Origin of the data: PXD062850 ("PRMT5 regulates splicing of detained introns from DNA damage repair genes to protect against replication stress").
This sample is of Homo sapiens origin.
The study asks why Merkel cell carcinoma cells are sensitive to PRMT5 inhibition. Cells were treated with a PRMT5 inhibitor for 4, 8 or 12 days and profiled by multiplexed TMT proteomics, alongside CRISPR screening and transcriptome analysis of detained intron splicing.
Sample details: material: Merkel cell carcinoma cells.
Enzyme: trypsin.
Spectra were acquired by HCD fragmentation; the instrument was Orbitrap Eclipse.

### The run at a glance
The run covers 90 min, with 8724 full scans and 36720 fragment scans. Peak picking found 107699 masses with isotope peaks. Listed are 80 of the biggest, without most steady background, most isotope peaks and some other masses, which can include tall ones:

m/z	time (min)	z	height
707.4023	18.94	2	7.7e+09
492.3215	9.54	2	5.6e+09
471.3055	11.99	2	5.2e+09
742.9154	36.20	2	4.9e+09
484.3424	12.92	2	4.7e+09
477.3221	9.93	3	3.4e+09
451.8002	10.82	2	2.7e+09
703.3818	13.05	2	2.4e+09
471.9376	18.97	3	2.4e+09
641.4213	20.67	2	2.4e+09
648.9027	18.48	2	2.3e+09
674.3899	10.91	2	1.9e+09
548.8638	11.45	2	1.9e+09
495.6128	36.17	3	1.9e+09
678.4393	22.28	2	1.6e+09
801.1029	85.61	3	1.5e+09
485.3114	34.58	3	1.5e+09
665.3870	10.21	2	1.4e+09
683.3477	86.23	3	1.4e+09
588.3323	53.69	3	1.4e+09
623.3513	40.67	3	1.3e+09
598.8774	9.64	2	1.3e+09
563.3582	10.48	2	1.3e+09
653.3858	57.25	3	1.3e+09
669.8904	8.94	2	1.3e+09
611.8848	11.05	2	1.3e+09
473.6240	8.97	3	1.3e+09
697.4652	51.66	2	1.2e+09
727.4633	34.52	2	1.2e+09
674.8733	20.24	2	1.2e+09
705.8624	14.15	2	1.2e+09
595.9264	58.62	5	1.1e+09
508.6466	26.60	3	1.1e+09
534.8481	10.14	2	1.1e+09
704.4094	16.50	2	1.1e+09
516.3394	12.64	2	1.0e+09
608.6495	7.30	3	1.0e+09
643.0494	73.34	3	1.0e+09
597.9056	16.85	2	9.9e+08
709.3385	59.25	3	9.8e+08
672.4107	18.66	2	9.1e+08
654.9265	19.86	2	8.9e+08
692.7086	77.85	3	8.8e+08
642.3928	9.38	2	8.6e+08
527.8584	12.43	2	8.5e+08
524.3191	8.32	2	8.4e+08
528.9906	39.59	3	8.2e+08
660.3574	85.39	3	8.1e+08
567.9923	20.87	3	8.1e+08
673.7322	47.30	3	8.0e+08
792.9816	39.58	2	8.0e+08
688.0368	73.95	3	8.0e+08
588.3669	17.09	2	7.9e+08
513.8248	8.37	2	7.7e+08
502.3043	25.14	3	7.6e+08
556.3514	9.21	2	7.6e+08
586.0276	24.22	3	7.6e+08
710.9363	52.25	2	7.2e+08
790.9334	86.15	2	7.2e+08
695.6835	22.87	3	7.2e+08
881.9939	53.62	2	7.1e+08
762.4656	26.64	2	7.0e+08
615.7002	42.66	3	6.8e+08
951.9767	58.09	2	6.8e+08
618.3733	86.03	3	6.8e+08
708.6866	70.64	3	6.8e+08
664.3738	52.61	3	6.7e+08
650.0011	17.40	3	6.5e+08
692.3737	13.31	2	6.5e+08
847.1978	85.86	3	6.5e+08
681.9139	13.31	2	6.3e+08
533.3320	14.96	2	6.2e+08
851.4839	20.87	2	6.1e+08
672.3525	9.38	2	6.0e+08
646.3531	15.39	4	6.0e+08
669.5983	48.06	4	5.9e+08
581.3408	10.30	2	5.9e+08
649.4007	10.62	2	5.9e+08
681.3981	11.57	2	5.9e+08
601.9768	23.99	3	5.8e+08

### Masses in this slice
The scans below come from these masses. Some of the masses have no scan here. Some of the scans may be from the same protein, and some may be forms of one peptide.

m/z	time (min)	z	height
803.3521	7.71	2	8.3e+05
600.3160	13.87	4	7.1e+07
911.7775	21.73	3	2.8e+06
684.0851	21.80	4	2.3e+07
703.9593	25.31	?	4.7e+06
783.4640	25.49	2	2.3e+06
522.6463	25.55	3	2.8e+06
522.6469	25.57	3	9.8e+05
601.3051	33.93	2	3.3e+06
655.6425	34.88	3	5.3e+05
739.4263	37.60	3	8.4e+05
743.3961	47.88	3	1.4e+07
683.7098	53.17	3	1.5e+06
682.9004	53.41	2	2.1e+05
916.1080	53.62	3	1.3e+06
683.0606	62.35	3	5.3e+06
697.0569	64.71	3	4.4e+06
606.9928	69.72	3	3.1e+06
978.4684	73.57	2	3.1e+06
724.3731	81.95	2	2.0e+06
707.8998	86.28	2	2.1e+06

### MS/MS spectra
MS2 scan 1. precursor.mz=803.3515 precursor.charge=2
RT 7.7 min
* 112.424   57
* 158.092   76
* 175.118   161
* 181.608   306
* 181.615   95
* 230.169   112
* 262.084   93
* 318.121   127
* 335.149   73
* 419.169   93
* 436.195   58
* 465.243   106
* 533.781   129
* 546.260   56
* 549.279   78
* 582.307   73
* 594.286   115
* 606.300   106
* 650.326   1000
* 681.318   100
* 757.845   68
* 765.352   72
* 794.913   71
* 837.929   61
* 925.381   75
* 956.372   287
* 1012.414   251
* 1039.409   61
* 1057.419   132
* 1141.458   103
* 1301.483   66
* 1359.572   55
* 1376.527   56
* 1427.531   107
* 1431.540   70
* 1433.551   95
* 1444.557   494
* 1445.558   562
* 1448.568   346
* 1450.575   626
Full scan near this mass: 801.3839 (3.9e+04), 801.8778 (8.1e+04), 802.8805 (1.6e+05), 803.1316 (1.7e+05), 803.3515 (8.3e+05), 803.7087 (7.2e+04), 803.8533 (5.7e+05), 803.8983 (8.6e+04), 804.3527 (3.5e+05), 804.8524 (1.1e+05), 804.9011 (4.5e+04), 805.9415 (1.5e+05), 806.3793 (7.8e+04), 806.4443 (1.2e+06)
Marked peaks: 175.118 y1 +R; 335.149 y2 +C[+57.0215]; 436.195 y3 +T; 549.279 y4 +L; 650.326 y5 +T; 765.352 y6 +D; 925.381 y7 +C[+57.0215]; 1012.414 y8 +S; 1141.458 y9 +E; 465.243 b1 +[+304.2071]-C[+57.0215]; 594.286 b2 +E; 681.318 b3 +S; 956.372 b5 +C[+57.0215]D; 1057.419 b6 +T; 158.092 y1-NH3; 318.121 y2-NH3; 419.169 y3-NH3; 1039.409 b6-H2O; 262.084 internal-TC[+57.0215]
Assignment: [+304.2071]-C[+57.0215]ESC[+57.0215]DTLTC[+57.0215]R
Conf.: 99%
Competing matches: none found
Source protein: Transcription intermediary factor 1-beta (TRIM28, Q13263)

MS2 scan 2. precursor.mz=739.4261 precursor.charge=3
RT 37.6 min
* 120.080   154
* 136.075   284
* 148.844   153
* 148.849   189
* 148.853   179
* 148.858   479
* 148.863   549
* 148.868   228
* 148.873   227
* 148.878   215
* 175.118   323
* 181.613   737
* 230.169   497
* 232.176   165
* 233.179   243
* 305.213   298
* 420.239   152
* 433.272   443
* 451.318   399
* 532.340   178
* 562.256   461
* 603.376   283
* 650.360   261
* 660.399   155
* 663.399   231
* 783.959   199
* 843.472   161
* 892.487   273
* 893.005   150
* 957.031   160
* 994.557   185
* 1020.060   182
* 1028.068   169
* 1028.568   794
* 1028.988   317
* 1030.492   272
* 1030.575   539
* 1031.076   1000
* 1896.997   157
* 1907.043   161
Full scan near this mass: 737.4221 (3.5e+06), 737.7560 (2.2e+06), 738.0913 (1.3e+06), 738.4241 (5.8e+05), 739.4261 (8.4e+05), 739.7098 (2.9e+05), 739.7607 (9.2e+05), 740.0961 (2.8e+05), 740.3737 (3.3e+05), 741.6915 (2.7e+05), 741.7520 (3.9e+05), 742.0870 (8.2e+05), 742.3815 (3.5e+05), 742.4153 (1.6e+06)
Marked peaks: 175.118 y1 +R; 650.360 y5; 433.272 b1 +[+304.2071]-Q; 532.340 b2 +V; 603.376 b3 +A; 660.399 b4 +G; 892.487 b6 +TM; 783.959 b9 2+ +K[+304.2071]LE; 136.075 imm(Y); 305.213 intact tag
Assignment: [+304.2071]-QVAGTMK[+304.2071]LELAQYR
Conf.: 99%
Competing matches: none found
Source protein: ATP synthase F(1) complex subunit alpha, mitochondrial (ATP5F1A, P25705)

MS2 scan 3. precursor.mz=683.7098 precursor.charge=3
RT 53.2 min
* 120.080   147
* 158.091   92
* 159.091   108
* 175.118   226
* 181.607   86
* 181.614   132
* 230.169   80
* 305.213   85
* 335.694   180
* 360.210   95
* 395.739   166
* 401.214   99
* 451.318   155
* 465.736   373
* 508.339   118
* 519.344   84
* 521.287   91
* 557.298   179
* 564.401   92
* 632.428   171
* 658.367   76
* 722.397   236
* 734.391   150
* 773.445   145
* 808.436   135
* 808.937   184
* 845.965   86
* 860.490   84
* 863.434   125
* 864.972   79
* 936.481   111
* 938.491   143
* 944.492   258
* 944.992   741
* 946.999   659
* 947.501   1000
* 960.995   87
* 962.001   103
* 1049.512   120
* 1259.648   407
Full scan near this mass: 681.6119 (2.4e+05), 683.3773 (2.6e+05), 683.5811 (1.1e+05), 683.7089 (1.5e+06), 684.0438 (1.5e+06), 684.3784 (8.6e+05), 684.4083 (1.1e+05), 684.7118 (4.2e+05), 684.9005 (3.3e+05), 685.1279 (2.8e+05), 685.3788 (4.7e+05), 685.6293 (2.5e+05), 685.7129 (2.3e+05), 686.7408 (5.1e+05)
Marked peaks: 175.118 y1 +R; 734.391 y6; 863.434 y7 +E; 1049.512 y8 +W; 1259.648 y10 +PL; 808.436 y13 2+ +SLR; 521.287 b2 +[+304.2071]-ES; 395.739 b4 2+ +LR; 658.367 b8 2+; 722.397 b9 2+ +Q; 158.091 y1-NH3; 773.445 b4-NH3; 120.080 imm(F); 159.091 imm(W); 305.213 intact tag; 808.937 y13 2+ isotope
Assignment: [+304.2071]-ESLRPLWEQVQGFR
Conf.: 99%
Competing matches: none found
Source protein: Lysosomal thioesterase PPT2 (PPT2, Q9UMR5)

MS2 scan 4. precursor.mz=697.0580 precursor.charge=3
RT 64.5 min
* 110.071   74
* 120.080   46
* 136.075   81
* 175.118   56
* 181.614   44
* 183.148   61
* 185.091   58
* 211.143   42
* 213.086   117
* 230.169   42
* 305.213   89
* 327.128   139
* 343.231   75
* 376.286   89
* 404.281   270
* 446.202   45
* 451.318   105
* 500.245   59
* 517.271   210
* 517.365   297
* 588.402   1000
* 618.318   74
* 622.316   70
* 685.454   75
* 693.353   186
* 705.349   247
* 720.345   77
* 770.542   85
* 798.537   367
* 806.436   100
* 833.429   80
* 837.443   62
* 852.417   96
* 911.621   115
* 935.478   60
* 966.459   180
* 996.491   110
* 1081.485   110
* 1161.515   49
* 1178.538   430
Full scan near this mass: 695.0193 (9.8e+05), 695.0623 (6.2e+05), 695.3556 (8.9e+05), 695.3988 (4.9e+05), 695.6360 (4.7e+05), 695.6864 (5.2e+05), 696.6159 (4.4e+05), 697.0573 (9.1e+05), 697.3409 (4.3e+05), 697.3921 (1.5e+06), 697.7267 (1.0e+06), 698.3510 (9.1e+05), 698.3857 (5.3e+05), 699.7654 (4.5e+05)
Marked peaks: 175.118 y1 +R; 517.271 y5; 618.318 y6 +T; 705.349 y7 +S; 852.417 y8 +F; 966.459 y9 +N; 1081.485 y10 +D; 1178.538 y11 +P; 404.281 b1 +[+304.2071]-V; 517.365 b2 +L; 588.402 b3 +A; 685.454 b4 +P; 798.537 b5 +I; 911.621 b6 +L; 500.245 y5-NH3; 1161.515 y11-NH3; 376.286 a1; 770.542 a5; 183.148 internal-PI-CO; 185.091 internal-PD-CO; 211.143 internal-PI; 213.086 internal-PD; 327.128 internal-PDN; 120.080 imm(F); 305.213 intact tag
Assignment: [+304.2071]-VLAPILPDNFSTPTGSR
Conf.: 99%
Competing matches: none found
Source protein: Inner centromere protein (INCENP, Q9NQS7)

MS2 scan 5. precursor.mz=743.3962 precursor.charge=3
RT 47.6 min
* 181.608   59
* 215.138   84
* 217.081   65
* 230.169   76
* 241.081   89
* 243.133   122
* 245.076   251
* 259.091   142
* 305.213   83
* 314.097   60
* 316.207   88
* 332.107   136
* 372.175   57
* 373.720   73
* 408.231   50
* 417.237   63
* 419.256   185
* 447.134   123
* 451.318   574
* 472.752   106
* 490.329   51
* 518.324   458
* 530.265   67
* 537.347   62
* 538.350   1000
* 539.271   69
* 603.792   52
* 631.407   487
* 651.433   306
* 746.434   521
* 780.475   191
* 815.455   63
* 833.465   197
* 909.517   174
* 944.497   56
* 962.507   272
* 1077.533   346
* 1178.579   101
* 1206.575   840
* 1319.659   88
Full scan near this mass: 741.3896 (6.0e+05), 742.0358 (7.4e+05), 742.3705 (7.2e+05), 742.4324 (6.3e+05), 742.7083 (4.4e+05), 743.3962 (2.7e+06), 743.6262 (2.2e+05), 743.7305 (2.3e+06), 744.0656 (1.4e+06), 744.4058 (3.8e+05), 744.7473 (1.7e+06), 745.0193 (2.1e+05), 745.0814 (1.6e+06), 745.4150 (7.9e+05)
Marked peaks: 451.318 y1 +K[+304.2071]; 538.350 y2 +S; 651.433 y3 +L; 780.475 y4 +E; 909.517 y5 +E; 419.256 b1 +[+304.2071]-N; 518.324 b2 +V; 631.407 b3 +L; 746.434 b4 +D; 833.465 b5 +S; 962.507 b6 +E; 1077.533 b7 +D; 1206.575 b8 +E; 1319.659 b9 +I; 815.455 b5-H2O; 944.497 b6-H2O; 490.329 a2; 1178.579 a8; 215.138 internal-EI-CO; 217.081 internal-SE; 241.081 internal-EE-H2O; 243.133 internal-EI; 245.076 internal-ED; 259.091 internal-EE; 314.097 internal-DSE-H2O; 332.107 internal-DSE; 372.175 internal-EIE; 447.134 internal-DSED; 305.213 intact tag
Assignment: [+304.2071]-NVLDSEDEIEELSK[+304.2071]
Conf.: 99%
Competing matches: none found
Source protein: Chitinase domain-containing protein 1 (CHID1, Q9BWS9)

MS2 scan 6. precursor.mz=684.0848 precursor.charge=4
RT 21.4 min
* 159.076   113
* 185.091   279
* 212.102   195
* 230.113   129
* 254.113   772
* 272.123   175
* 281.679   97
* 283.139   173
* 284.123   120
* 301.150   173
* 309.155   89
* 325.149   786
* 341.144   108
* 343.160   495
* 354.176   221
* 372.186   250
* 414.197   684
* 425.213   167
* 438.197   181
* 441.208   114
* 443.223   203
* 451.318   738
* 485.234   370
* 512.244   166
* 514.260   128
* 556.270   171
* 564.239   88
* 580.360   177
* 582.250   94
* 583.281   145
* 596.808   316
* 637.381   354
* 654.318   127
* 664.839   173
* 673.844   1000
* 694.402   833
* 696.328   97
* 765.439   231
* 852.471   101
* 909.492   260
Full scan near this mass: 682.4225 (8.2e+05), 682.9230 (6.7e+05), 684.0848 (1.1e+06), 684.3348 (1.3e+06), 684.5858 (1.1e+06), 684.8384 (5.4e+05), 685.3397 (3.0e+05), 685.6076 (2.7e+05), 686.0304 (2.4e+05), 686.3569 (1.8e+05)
Marked peaks: 451.318 y1 +K[+304.2071]; 580.360 y2 +E; 637.381 y3 +G; 694.402 y4 +G; 765.439 y5 +A; 852.471 y6 +S; 909.492 y7 +G; 596.808 y10 2+ +PGE; 673.844 y12 2+ +PG; 185.091 b2 +[+42.0106]-AA; 272.123 b3 +S; 343.160 b4 +A; 414.197 b5 +A; 485.234 b6 +A; 556.270 b7 +A; 281.679 y2-H2O 2+; 664.839 y12-H2O 2+; 254.113 b3-H2O; 325.149 b4-H2O; 696.328 b9-H2O; 159.076 internal-AS; 212.102 internal-GPG; 230.113 internal-ASA; 284.123 internal-PGE; 301.150 internal-ASAA; 309.155 internal-PGPG; 341.144 internal-GPGE; 438.197 internal-PGPGE
Assignment: [+42.0106]-AASAAAASAAAASAASGSPGPGEGSAGGEK[+304.2071]
Conf.: 99%
Competing matches: none found
Source protein: Transcription intermediary factor 1-beta (TRIM28, Q13263)

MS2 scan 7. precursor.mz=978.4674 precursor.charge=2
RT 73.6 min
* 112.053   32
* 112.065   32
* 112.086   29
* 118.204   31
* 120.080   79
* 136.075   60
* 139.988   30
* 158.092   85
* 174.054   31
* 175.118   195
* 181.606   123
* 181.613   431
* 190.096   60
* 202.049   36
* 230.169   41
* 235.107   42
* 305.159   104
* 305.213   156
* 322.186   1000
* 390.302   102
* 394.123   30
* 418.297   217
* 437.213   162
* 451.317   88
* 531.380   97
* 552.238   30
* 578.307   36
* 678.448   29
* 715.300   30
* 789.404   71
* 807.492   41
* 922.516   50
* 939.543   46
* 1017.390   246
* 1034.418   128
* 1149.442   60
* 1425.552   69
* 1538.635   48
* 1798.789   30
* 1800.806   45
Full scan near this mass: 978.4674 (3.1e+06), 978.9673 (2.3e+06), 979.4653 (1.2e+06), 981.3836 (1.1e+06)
Marked peaks: 175.118 y1 +R; 322.186 y2 +F; 437.213 y3 +D; 552.238 y4 +D; 715.300 y5 +Y; 1034.418 y7 +W[+31.9898]T; 1149.442 y8 +D; 1425.552 y10 +FE; 1538.635 y11 +L; 418.297 b1 +[+304.2071]-L; 531.380 b2 +L; 678.448 b3 +F; 807.492 b4 +E; 922.516 b5 +D; 158.092 y1-NH3; 305.159 y2-NH3; 1017.390 y7-NH3; 390.302 a1; 394.123 internal-YDD; 112.086 imm(R-NH3); 120.080 imm(F); 136.075 imm(Y); 305.213 intact tag
Assignment: [+304.2071]-LLFEDW[+31.9898]TYDDFR
Conf.: 90%
Competing matches: none found
Source protein: Chitinase domain-containing protein 1 (CHID1, Q9BWS9)

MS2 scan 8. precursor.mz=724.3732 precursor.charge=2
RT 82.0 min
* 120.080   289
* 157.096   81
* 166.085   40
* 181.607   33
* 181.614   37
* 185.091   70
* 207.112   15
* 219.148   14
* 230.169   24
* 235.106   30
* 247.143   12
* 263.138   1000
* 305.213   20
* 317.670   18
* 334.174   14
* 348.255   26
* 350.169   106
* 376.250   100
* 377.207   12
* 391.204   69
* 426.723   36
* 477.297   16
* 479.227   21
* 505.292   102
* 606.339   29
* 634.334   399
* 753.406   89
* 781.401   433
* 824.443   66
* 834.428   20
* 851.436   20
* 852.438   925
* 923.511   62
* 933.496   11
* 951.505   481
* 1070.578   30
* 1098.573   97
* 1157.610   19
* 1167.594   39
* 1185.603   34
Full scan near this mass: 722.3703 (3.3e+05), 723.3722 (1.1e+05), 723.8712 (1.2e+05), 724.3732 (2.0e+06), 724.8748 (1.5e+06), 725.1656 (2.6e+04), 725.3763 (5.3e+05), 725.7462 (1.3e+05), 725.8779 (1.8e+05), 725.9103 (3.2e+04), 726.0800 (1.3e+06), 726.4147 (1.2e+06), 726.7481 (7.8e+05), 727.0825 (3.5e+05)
Marked peaks: 166.085 y1 +F; 263.138 y2 +P; 350.169 y3 +S; 376.250 b1 +[+304.2071]-A; 505.292 b2 +E; 634.334 b3 +E; 781.401 b4 +F; 852.438 b5 +A; 951.505 b6 +V; 1098.573 b7 +F; 1185.603 b8 +S; 479.227 y4-H2O; 834.428 b5-H2O; 933.496 b6-H2O; 1167.594 b8-H2O; 348.255 a1; 477.297 a2; 606.339 a3; 753.406 a4; 824.443 a5; 923.511 a6; 1070.578 a7; 1157.610 a8; 157.096 internal-SP-CO; 185.091 internal-SP; 207.112 internal-FS-CO; 219.148 internal-VF-CO; 235.106 internal-FS; 247.143 internal-VF; 334.174 internal-VFS; 120.080 imm(F); 305.213 intact tag
Assignment: [+304.2071]-AEEFAVFSPF
Conf.: 99%
Competing matches: none found
Source protein: Unhealthy ribosome biogenesis protein 2 homolog (URB2, Q14146)

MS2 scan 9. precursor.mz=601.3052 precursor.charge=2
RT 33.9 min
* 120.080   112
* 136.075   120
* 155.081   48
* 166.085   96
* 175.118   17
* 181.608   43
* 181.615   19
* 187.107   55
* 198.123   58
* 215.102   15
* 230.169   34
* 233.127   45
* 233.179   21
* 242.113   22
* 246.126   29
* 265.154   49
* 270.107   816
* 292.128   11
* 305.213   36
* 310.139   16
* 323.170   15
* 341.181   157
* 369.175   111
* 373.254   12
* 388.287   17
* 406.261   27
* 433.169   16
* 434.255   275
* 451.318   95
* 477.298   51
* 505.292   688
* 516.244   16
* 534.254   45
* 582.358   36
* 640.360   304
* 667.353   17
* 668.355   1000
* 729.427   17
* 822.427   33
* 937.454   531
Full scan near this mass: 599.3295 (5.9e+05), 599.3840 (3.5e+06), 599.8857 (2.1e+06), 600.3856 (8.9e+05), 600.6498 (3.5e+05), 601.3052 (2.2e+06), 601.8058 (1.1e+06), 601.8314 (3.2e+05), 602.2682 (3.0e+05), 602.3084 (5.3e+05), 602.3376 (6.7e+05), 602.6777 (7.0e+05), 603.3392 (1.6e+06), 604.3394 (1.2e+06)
Marked peaks: 166.085 y1 +F; 265.154 y2 +V; 534.254 y5 +PGD; 434.255 b1 +[+304.2071]-E; 505.292 b2 +A; 668.355 b3 +Y; 822.427 b5 +PG; 937.454 b6 +D; 516.244 y5-H2O; 406.261 a1; 477.298 a2; 640.360 a3; 155.081 internal-PG; 187.107 internal-DV-CO; 215.102 internal-DV; 270.107 internal-PGD; 369.175 internal-PGDV; 433.169 internal-YPGD; 120.080 imm(F); 136.075 imm(Y); 305.213 intact tag
Assignment: [+304.2071]-EAYPGDVF
Conf.: 99%
Competing matches: none found
Source protein: ATP synthase F(1) complex subunit alpha, mitochondrial (ATP5F1A, P25705)

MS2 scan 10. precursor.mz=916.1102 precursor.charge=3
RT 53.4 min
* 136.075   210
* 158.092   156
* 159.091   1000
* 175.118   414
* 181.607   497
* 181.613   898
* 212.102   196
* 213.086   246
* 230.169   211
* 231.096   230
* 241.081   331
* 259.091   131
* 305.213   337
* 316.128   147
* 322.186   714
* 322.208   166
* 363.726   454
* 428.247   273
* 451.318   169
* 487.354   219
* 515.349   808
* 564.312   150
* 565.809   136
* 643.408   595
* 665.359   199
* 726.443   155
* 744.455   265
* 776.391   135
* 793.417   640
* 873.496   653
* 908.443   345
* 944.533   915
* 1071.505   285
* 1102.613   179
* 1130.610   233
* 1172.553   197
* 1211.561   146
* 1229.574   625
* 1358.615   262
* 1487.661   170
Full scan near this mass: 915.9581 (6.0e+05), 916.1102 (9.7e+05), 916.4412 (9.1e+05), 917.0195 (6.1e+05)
Marked peaks: 175.118 y1 +R; 322.186 y2 +F; 564.312 y4 +LE; 665.359 y5 +T; 793.417 y6 +Q; 908.443 y7 +D; 1071.505 y8 +Y; 1172.553 y9 +T; 1229.574 y10 +G; 1358.615 y11 +E; 1487.661 y12 +E; 515.349 b2 +[+304.2071]-PI; 643.408 b3 +Q; 744.455 b4 +T; 873.496 b5 +E; 944.533 b6 +A; 1130.610 b7 +W; 158.092 y1-NH3; 776.391 y6-NH3; 1211.561 y10-H2O; 726.443 b4-H2O; 487.354 a2; 1102.613 a7; 213.086 internal-TE-H2O; 231.096 internal-TE; 241.081 internal-EE-H2O; 259.091 internal-EE; 316.128 internal-WE; 136.075 imm(Y); 159.091 imm(W); 305.213 intact tag
Assignment: [+304.2071]-PIQTEAWEEEGTYDQTLEFR
Conf.: 99%
Competing matches: none found
Source protein: Tudor domain-containing protein 3 (TDRD3, Q9H7E2)

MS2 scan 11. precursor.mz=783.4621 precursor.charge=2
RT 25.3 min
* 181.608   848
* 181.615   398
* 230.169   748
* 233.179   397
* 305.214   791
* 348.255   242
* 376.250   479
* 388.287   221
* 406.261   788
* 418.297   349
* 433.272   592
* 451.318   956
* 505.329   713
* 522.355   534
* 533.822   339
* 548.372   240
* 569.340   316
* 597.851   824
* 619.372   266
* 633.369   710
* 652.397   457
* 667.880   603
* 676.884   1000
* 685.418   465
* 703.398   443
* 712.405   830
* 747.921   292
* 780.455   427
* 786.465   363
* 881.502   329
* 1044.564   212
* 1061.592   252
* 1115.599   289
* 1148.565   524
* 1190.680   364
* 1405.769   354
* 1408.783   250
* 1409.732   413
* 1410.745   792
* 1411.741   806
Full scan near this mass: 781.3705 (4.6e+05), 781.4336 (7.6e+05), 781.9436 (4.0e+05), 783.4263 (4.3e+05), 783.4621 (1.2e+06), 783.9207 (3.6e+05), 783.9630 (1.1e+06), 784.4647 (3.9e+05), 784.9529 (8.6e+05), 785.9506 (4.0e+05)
Marked peaks: 451.318 y1 +K[+304.2071]; 522.355 y2 +A; 685.418 y3 +Y; 786.465 y4 +T; 1061.592 y6 +FQ; 406.261 b1 +[+304.2071]-T; 505.329 b2 +V; 652.397 b3 +F; 780.455 b4 +Q; 881.502 b5 +T; 1044.564 b6 +Y; 1115.599 b7 +A; 305.214 intact tag
Assignment: [+304.2071]-TVFQTYAK[+304.2071]
Conf.: 99%
Competing matches: none found
Source protein: Unhealthy ribosome biogenesis protein 2 homolog (URB2, Q14146)

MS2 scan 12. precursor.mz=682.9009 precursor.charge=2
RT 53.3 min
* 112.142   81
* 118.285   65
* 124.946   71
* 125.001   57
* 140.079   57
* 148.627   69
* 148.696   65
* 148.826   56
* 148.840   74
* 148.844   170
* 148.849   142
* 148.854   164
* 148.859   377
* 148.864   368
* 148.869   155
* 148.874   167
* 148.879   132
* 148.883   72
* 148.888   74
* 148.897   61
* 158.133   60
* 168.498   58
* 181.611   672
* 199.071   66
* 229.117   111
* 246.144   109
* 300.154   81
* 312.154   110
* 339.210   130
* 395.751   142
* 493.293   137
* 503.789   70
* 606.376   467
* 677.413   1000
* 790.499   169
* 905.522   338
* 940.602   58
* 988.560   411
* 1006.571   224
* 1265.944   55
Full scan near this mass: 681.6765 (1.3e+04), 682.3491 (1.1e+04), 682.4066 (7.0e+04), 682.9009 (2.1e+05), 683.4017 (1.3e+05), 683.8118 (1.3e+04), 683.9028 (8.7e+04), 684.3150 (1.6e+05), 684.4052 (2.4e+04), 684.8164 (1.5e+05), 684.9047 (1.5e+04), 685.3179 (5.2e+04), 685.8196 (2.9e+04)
Marked peaks: 246.144 y2 +IN; 493.293 b2 +[+304.2071]-TS; 606.376 b3 +I; 677.413 b4 +A; 790.499 b5 +I; 905.522 b6 +D; 1006.571 b7 +T; 229.117 y2-NH3; 988.560 b7-H2O; 300.154 internal-AID
Assignment: [+304.2071]-TSIAIDTIIN
Conf.: 99%
Competing matches: none found
Source protein: ATP synthase F(1) complex subunit alpha, mitochondrial (ATP5F1A, P25705)

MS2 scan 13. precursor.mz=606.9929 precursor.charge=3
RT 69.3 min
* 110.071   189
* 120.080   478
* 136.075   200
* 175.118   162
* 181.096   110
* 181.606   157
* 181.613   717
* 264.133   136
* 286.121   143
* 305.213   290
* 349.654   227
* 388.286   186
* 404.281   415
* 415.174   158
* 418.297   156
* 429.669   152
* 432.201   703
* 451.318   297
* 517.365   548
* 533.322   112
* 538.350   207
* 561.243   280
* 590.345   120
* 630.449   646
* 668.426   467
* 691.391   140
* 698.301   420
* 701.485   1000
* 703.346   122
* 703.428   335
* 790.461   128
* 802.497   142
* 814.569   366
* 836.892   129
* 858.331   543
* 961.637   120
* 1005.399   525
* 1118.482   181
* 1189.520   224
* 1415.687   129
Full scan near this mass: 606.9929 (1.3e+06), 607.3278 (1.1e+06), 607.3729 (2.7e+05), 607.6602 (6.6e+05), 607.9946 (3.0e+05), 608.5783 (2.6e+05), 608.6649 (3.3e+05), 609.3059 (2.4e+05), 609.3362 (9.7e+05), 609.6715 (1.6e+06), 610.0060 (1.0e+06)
Marked peaks: 175.118 y1 +R; 432.201 y3 +PC[+57.0215]; 561.243 y4 +E; 698.301 y5 +H; 349.654 y5 2+; 858.331 y6 +C[+57.0215]; 429.669 y6 2+; 1005.399 y7 +F; 1118.482 y8 +L; 1189.520 y9 +A; 1415.687 y11 +LL; 404.281 b1 +[+304.2071]-V; 517.365 b2 +L; 630.449 b3 +L; 701.485 b4 +A; 814.569 b5 +L; 961.637 b6 +F; 415.174 y3-NH3; 110.071 imm(H); 120.080 imm(F); 305.213 intact tag
Assignment: [+304.2071]-VLLALFC[+57.0215]HEPC[+57.0215]R
Conf.: 99%
Competing matches: none found
Source protein: Transcription intermediary factor 1-beta (TRIM28, Q13263)

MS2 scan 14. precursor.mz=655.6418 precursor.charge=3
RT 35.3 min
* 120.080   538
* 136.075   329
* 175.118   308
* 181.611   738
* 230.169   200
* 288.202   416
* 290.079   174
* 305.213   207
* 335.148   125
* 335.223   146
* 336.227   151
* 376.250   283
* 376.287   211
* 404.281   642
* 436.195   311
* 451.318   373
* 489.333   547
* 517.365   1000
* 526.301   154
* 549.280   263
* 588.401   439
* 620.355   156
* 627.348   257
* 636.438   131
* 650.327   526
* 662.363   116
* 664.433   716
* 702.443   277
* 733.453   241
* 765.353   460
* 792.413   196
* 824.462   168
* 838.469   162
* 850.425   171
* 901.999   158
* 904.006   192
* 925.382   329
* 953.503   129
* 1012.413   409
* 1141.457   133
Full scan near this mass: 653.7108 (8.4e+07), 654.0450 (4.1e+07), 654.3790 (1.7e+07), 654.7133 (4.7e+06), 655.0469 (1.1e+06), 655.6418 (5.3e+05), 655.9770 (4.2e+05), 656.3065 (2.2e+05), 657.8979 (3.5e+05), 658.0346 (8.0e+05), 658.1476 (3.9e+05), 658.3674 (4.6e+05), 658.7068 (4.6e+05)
Relative to scan 1, the neutral mass is about 359.22 Da heavier. The peaks in common include scan 1's y2, y3, y4, y5, y6, y7, y8 and y9. Moved by the same mass: scan 1's b1 to 824.462 (b4 here), b2 to 953.503 (b5 here).
Marked peaks: 175.118 y1 +R; 335.148 y2 +C[+57.0215]; 436.195 y3 +T; 549.280 y4 +L; 650.327 y5 +T; 765.353 y6 +D; 925.382 y7 +C[+57.0215]; 1012.413 y8 +S; 1141.457 y9 +E; 404.281 b1 +[+304.2071]-V; 517.365 b2 +L; 664.433 b3 +F; 824.462 b4 +C[+57.0215]; 953.503 b5 +E; 376.287 a1; 636.438 a3; 290.079 internal-C[+57.0215]E; 120.080 imm(F); 305.213 intact tag
Assignment: [+304.2071]-VLFC[+57.0215]ESC[+57.0215]DTLTC[+57.0215]R
Conf.: 99%
Competing matches: none found
Source protein: Transcription intermediary factor 1-beta (TRIM28, Q13263)

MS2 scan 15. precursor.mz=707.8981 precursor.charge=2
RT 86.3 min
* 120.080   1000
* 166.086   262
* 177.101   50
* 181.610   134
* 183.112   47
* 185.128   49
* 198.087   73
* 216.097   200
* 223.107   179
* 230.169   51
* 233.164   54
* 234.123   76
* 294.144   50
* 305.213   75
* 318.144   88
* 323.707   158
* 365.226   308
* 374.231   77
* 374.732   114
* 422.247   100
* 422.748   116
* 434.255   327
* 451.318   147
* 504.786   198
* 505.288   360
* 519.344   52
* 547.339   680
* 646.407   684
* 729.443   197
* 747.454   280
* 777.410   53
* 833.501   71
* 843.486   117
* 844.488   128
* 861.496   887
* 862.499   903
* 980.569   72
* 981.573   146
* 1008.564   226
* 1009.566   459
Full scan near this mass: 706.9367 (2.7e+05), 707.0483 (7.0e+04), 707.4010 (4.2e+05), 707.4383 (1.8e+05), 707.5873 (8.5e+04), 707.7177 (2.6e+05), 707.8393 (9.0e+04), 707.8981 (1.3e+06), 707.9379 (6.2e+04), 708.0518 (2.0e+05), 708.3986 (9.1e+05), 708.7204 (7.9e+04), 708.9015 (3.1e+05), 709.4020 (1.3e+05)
Marked peaks: 166.086 y1 +F; 223.107 y2 +G; 294.144 y3 +A; 434.255 b1 +[+304.2071]-E; 547.339 b2 +I; 646.407 b3 +V; 747.454 b4 +T; 861.496 b5 +N; 1008.564 b6 +F; 729.443 b4-H2O; 843.486 b5-H2O; 519.344 a2; 833.501 a5; 980.569 a6; 185.128 internal-LA; 198.087 internal-TN-H2O; 216.097 internal-TN; 120.080 imm(F); 305.213 intact tag; 862.499 b5 isotope
Assignment: [+304.2071]-EIVTNFLAGF
Conf.: 99%
Competing matches: none found
Source protein: ATP synthase F(1) complex subunit alpha, mitochondrial (ATP5F1A, P25705)

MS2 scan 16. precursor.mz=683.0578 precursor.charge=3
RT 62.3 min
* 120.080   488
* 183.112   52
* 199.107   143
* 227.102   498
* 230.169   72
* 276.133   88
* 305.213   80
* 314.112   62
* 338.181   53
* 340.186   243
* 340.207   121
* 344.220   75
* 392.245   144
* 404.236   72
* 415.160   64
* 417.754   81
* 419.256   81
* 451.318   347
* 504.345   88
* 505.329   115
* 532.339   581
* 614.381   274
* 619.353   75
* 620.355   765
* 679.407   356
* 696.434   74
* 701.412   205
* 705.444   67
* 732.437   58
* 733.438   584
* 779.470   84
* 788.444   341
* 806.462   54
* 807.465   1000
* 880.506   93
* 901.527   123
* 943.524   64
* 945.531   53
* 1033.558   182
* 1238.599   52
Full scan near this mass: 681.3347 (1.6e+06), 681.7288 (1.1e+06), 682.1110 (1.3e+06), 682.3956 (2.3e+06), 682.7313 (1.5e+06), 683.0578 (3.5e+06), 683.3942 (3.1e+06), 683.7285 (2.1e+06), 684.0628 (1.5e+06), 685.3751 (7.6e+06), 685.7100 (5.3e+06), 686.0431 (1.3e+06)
Marked peaks: 451.318 y1 +K[+304.2071]; 614.381 y2 +Y; 701.412 y3 +S; 788.444 y4 +S; 901.527 y5 +L; 419.256 b2 +[+304.2071]-GG; 532.339 b3 +I; 679.407 b4 +F; 807.465 b5 +Q; 1033.558 b7 +PE; 504.345 a3; 779.470 a5; 199.107 internal-PE-CO; 227.102 internal-PE; 276.133 internal-FQ; 340.186 internal-PEL; 120.080 imm(F); 305.213 intact tag
Assignment: [+304.2071]-GGIFQPELLSSYK[+304.2071]
Conf.: 99%
Competing matches: none found
Source protein: Unhealthy ribosome biogenesis protein 2 homolog (URB2, Q14146)

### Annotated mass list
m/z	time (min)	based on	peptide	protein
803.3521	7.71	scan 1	[+304.2071]-C[+57.0215]ESC[+57.0215]DTLTC[+57.0215]R	TRIM28
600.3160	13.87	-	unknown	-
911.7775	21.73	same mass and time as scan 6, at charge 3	[+42.0106]-AASAAAASAAAASAASGSPGPGEGSAGGEK[+304.2071]	TRIM28
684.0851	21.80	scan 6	[+42.0106]-AASAAAASAAAASAASGSPGPGEGSAGGEK[+304.2071]	TRIM28
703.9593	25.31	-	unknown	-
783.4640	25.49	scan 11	[+304.2071]-TVFQTYAK[+304.2071]	URB2
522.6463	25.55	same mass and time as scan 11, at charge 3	[+304.2071]-TVFQTYAK[+304.2071]	URB2
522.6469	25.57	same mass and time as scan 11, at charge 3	[+304.2071]-TVFQTYAK[+304.2071]	URB2
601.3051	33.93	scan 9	[+304.2071]-EAYPGDVF	ATP5F1A
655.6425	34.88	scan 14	[+304.2071]-VLFC[+57.0215]ESC[+57.0215]DTLTC[+57.0215]R	TRIM28
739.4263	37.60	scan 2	[+304.2071]-QVAGTMK[+304.2071]LELAQYR	ATP5F1A
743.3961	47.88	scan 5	[+304.2071]-NVLDSEDEIEELSK[+304.2071]	CHID1
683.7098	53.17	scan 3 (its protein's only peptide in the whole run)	[+304.2071]-ESLRPLWEQVQGFR	PPT2 (rests on one peptide)
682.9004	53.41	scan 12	[+304.2071]-TSIAIDTIIN	ATP5F1A
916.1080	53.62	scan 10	[+304.2071]-PIQTEAWEEEGTYDQTLEFR	TDRD3
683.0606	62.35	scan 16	[+304.2071]-GGIFQPELLSSYK[+304.2071]	URB2
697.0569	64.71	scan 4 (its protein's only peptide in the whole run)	[+304.2071]-VLAPILPDNFSTPTGSR	INCENP (rests on one peptide)
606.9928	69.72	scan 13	[+304.2071]-VLLALFC[+57.0215]HEPC[+57.0215]R	TRIM28
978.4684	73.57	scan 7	[+304.2071]-LLFEDW[+31.9898]TYDDFR	CHID1
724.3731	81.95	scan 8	[+304.2071]-AEEFAVFSPF	URB2
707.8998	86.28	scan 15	[+304.2071]-EIVTNFLAGF	ATP5F1A

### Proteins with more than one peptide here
- Scans 1, 6, 13 and 14: 4 peptides of Transcription intermediary factor 1-beta (TRIM28, Q13263). These scans cover residues 2-31, 218-230 and 707-718 of its 835 residues.
- Scans 2, 9, 12 and 15: 4 peptides of ATP synthase F(1) complex subunit alpha, mitochondrial (ATP5F1A, P25705). These scans cover residues 219-228, 335-342, 428-441 and 542-551 of its 553 residues.
- Scans 5 and 7: 2 peptides of Chitinase domain-containing protein 1 (CHID1, Q9BWS9). These scans cover residues 150-175 of its 393 residues.
- Scans 8, 11 and 16: 3 peptides of Unhealthy ribosome biogenesis protein 2 homolog (URB2, Q14146). These scans cover residues 243-255, 455-462 and 1439-1448 of its 1524 residues.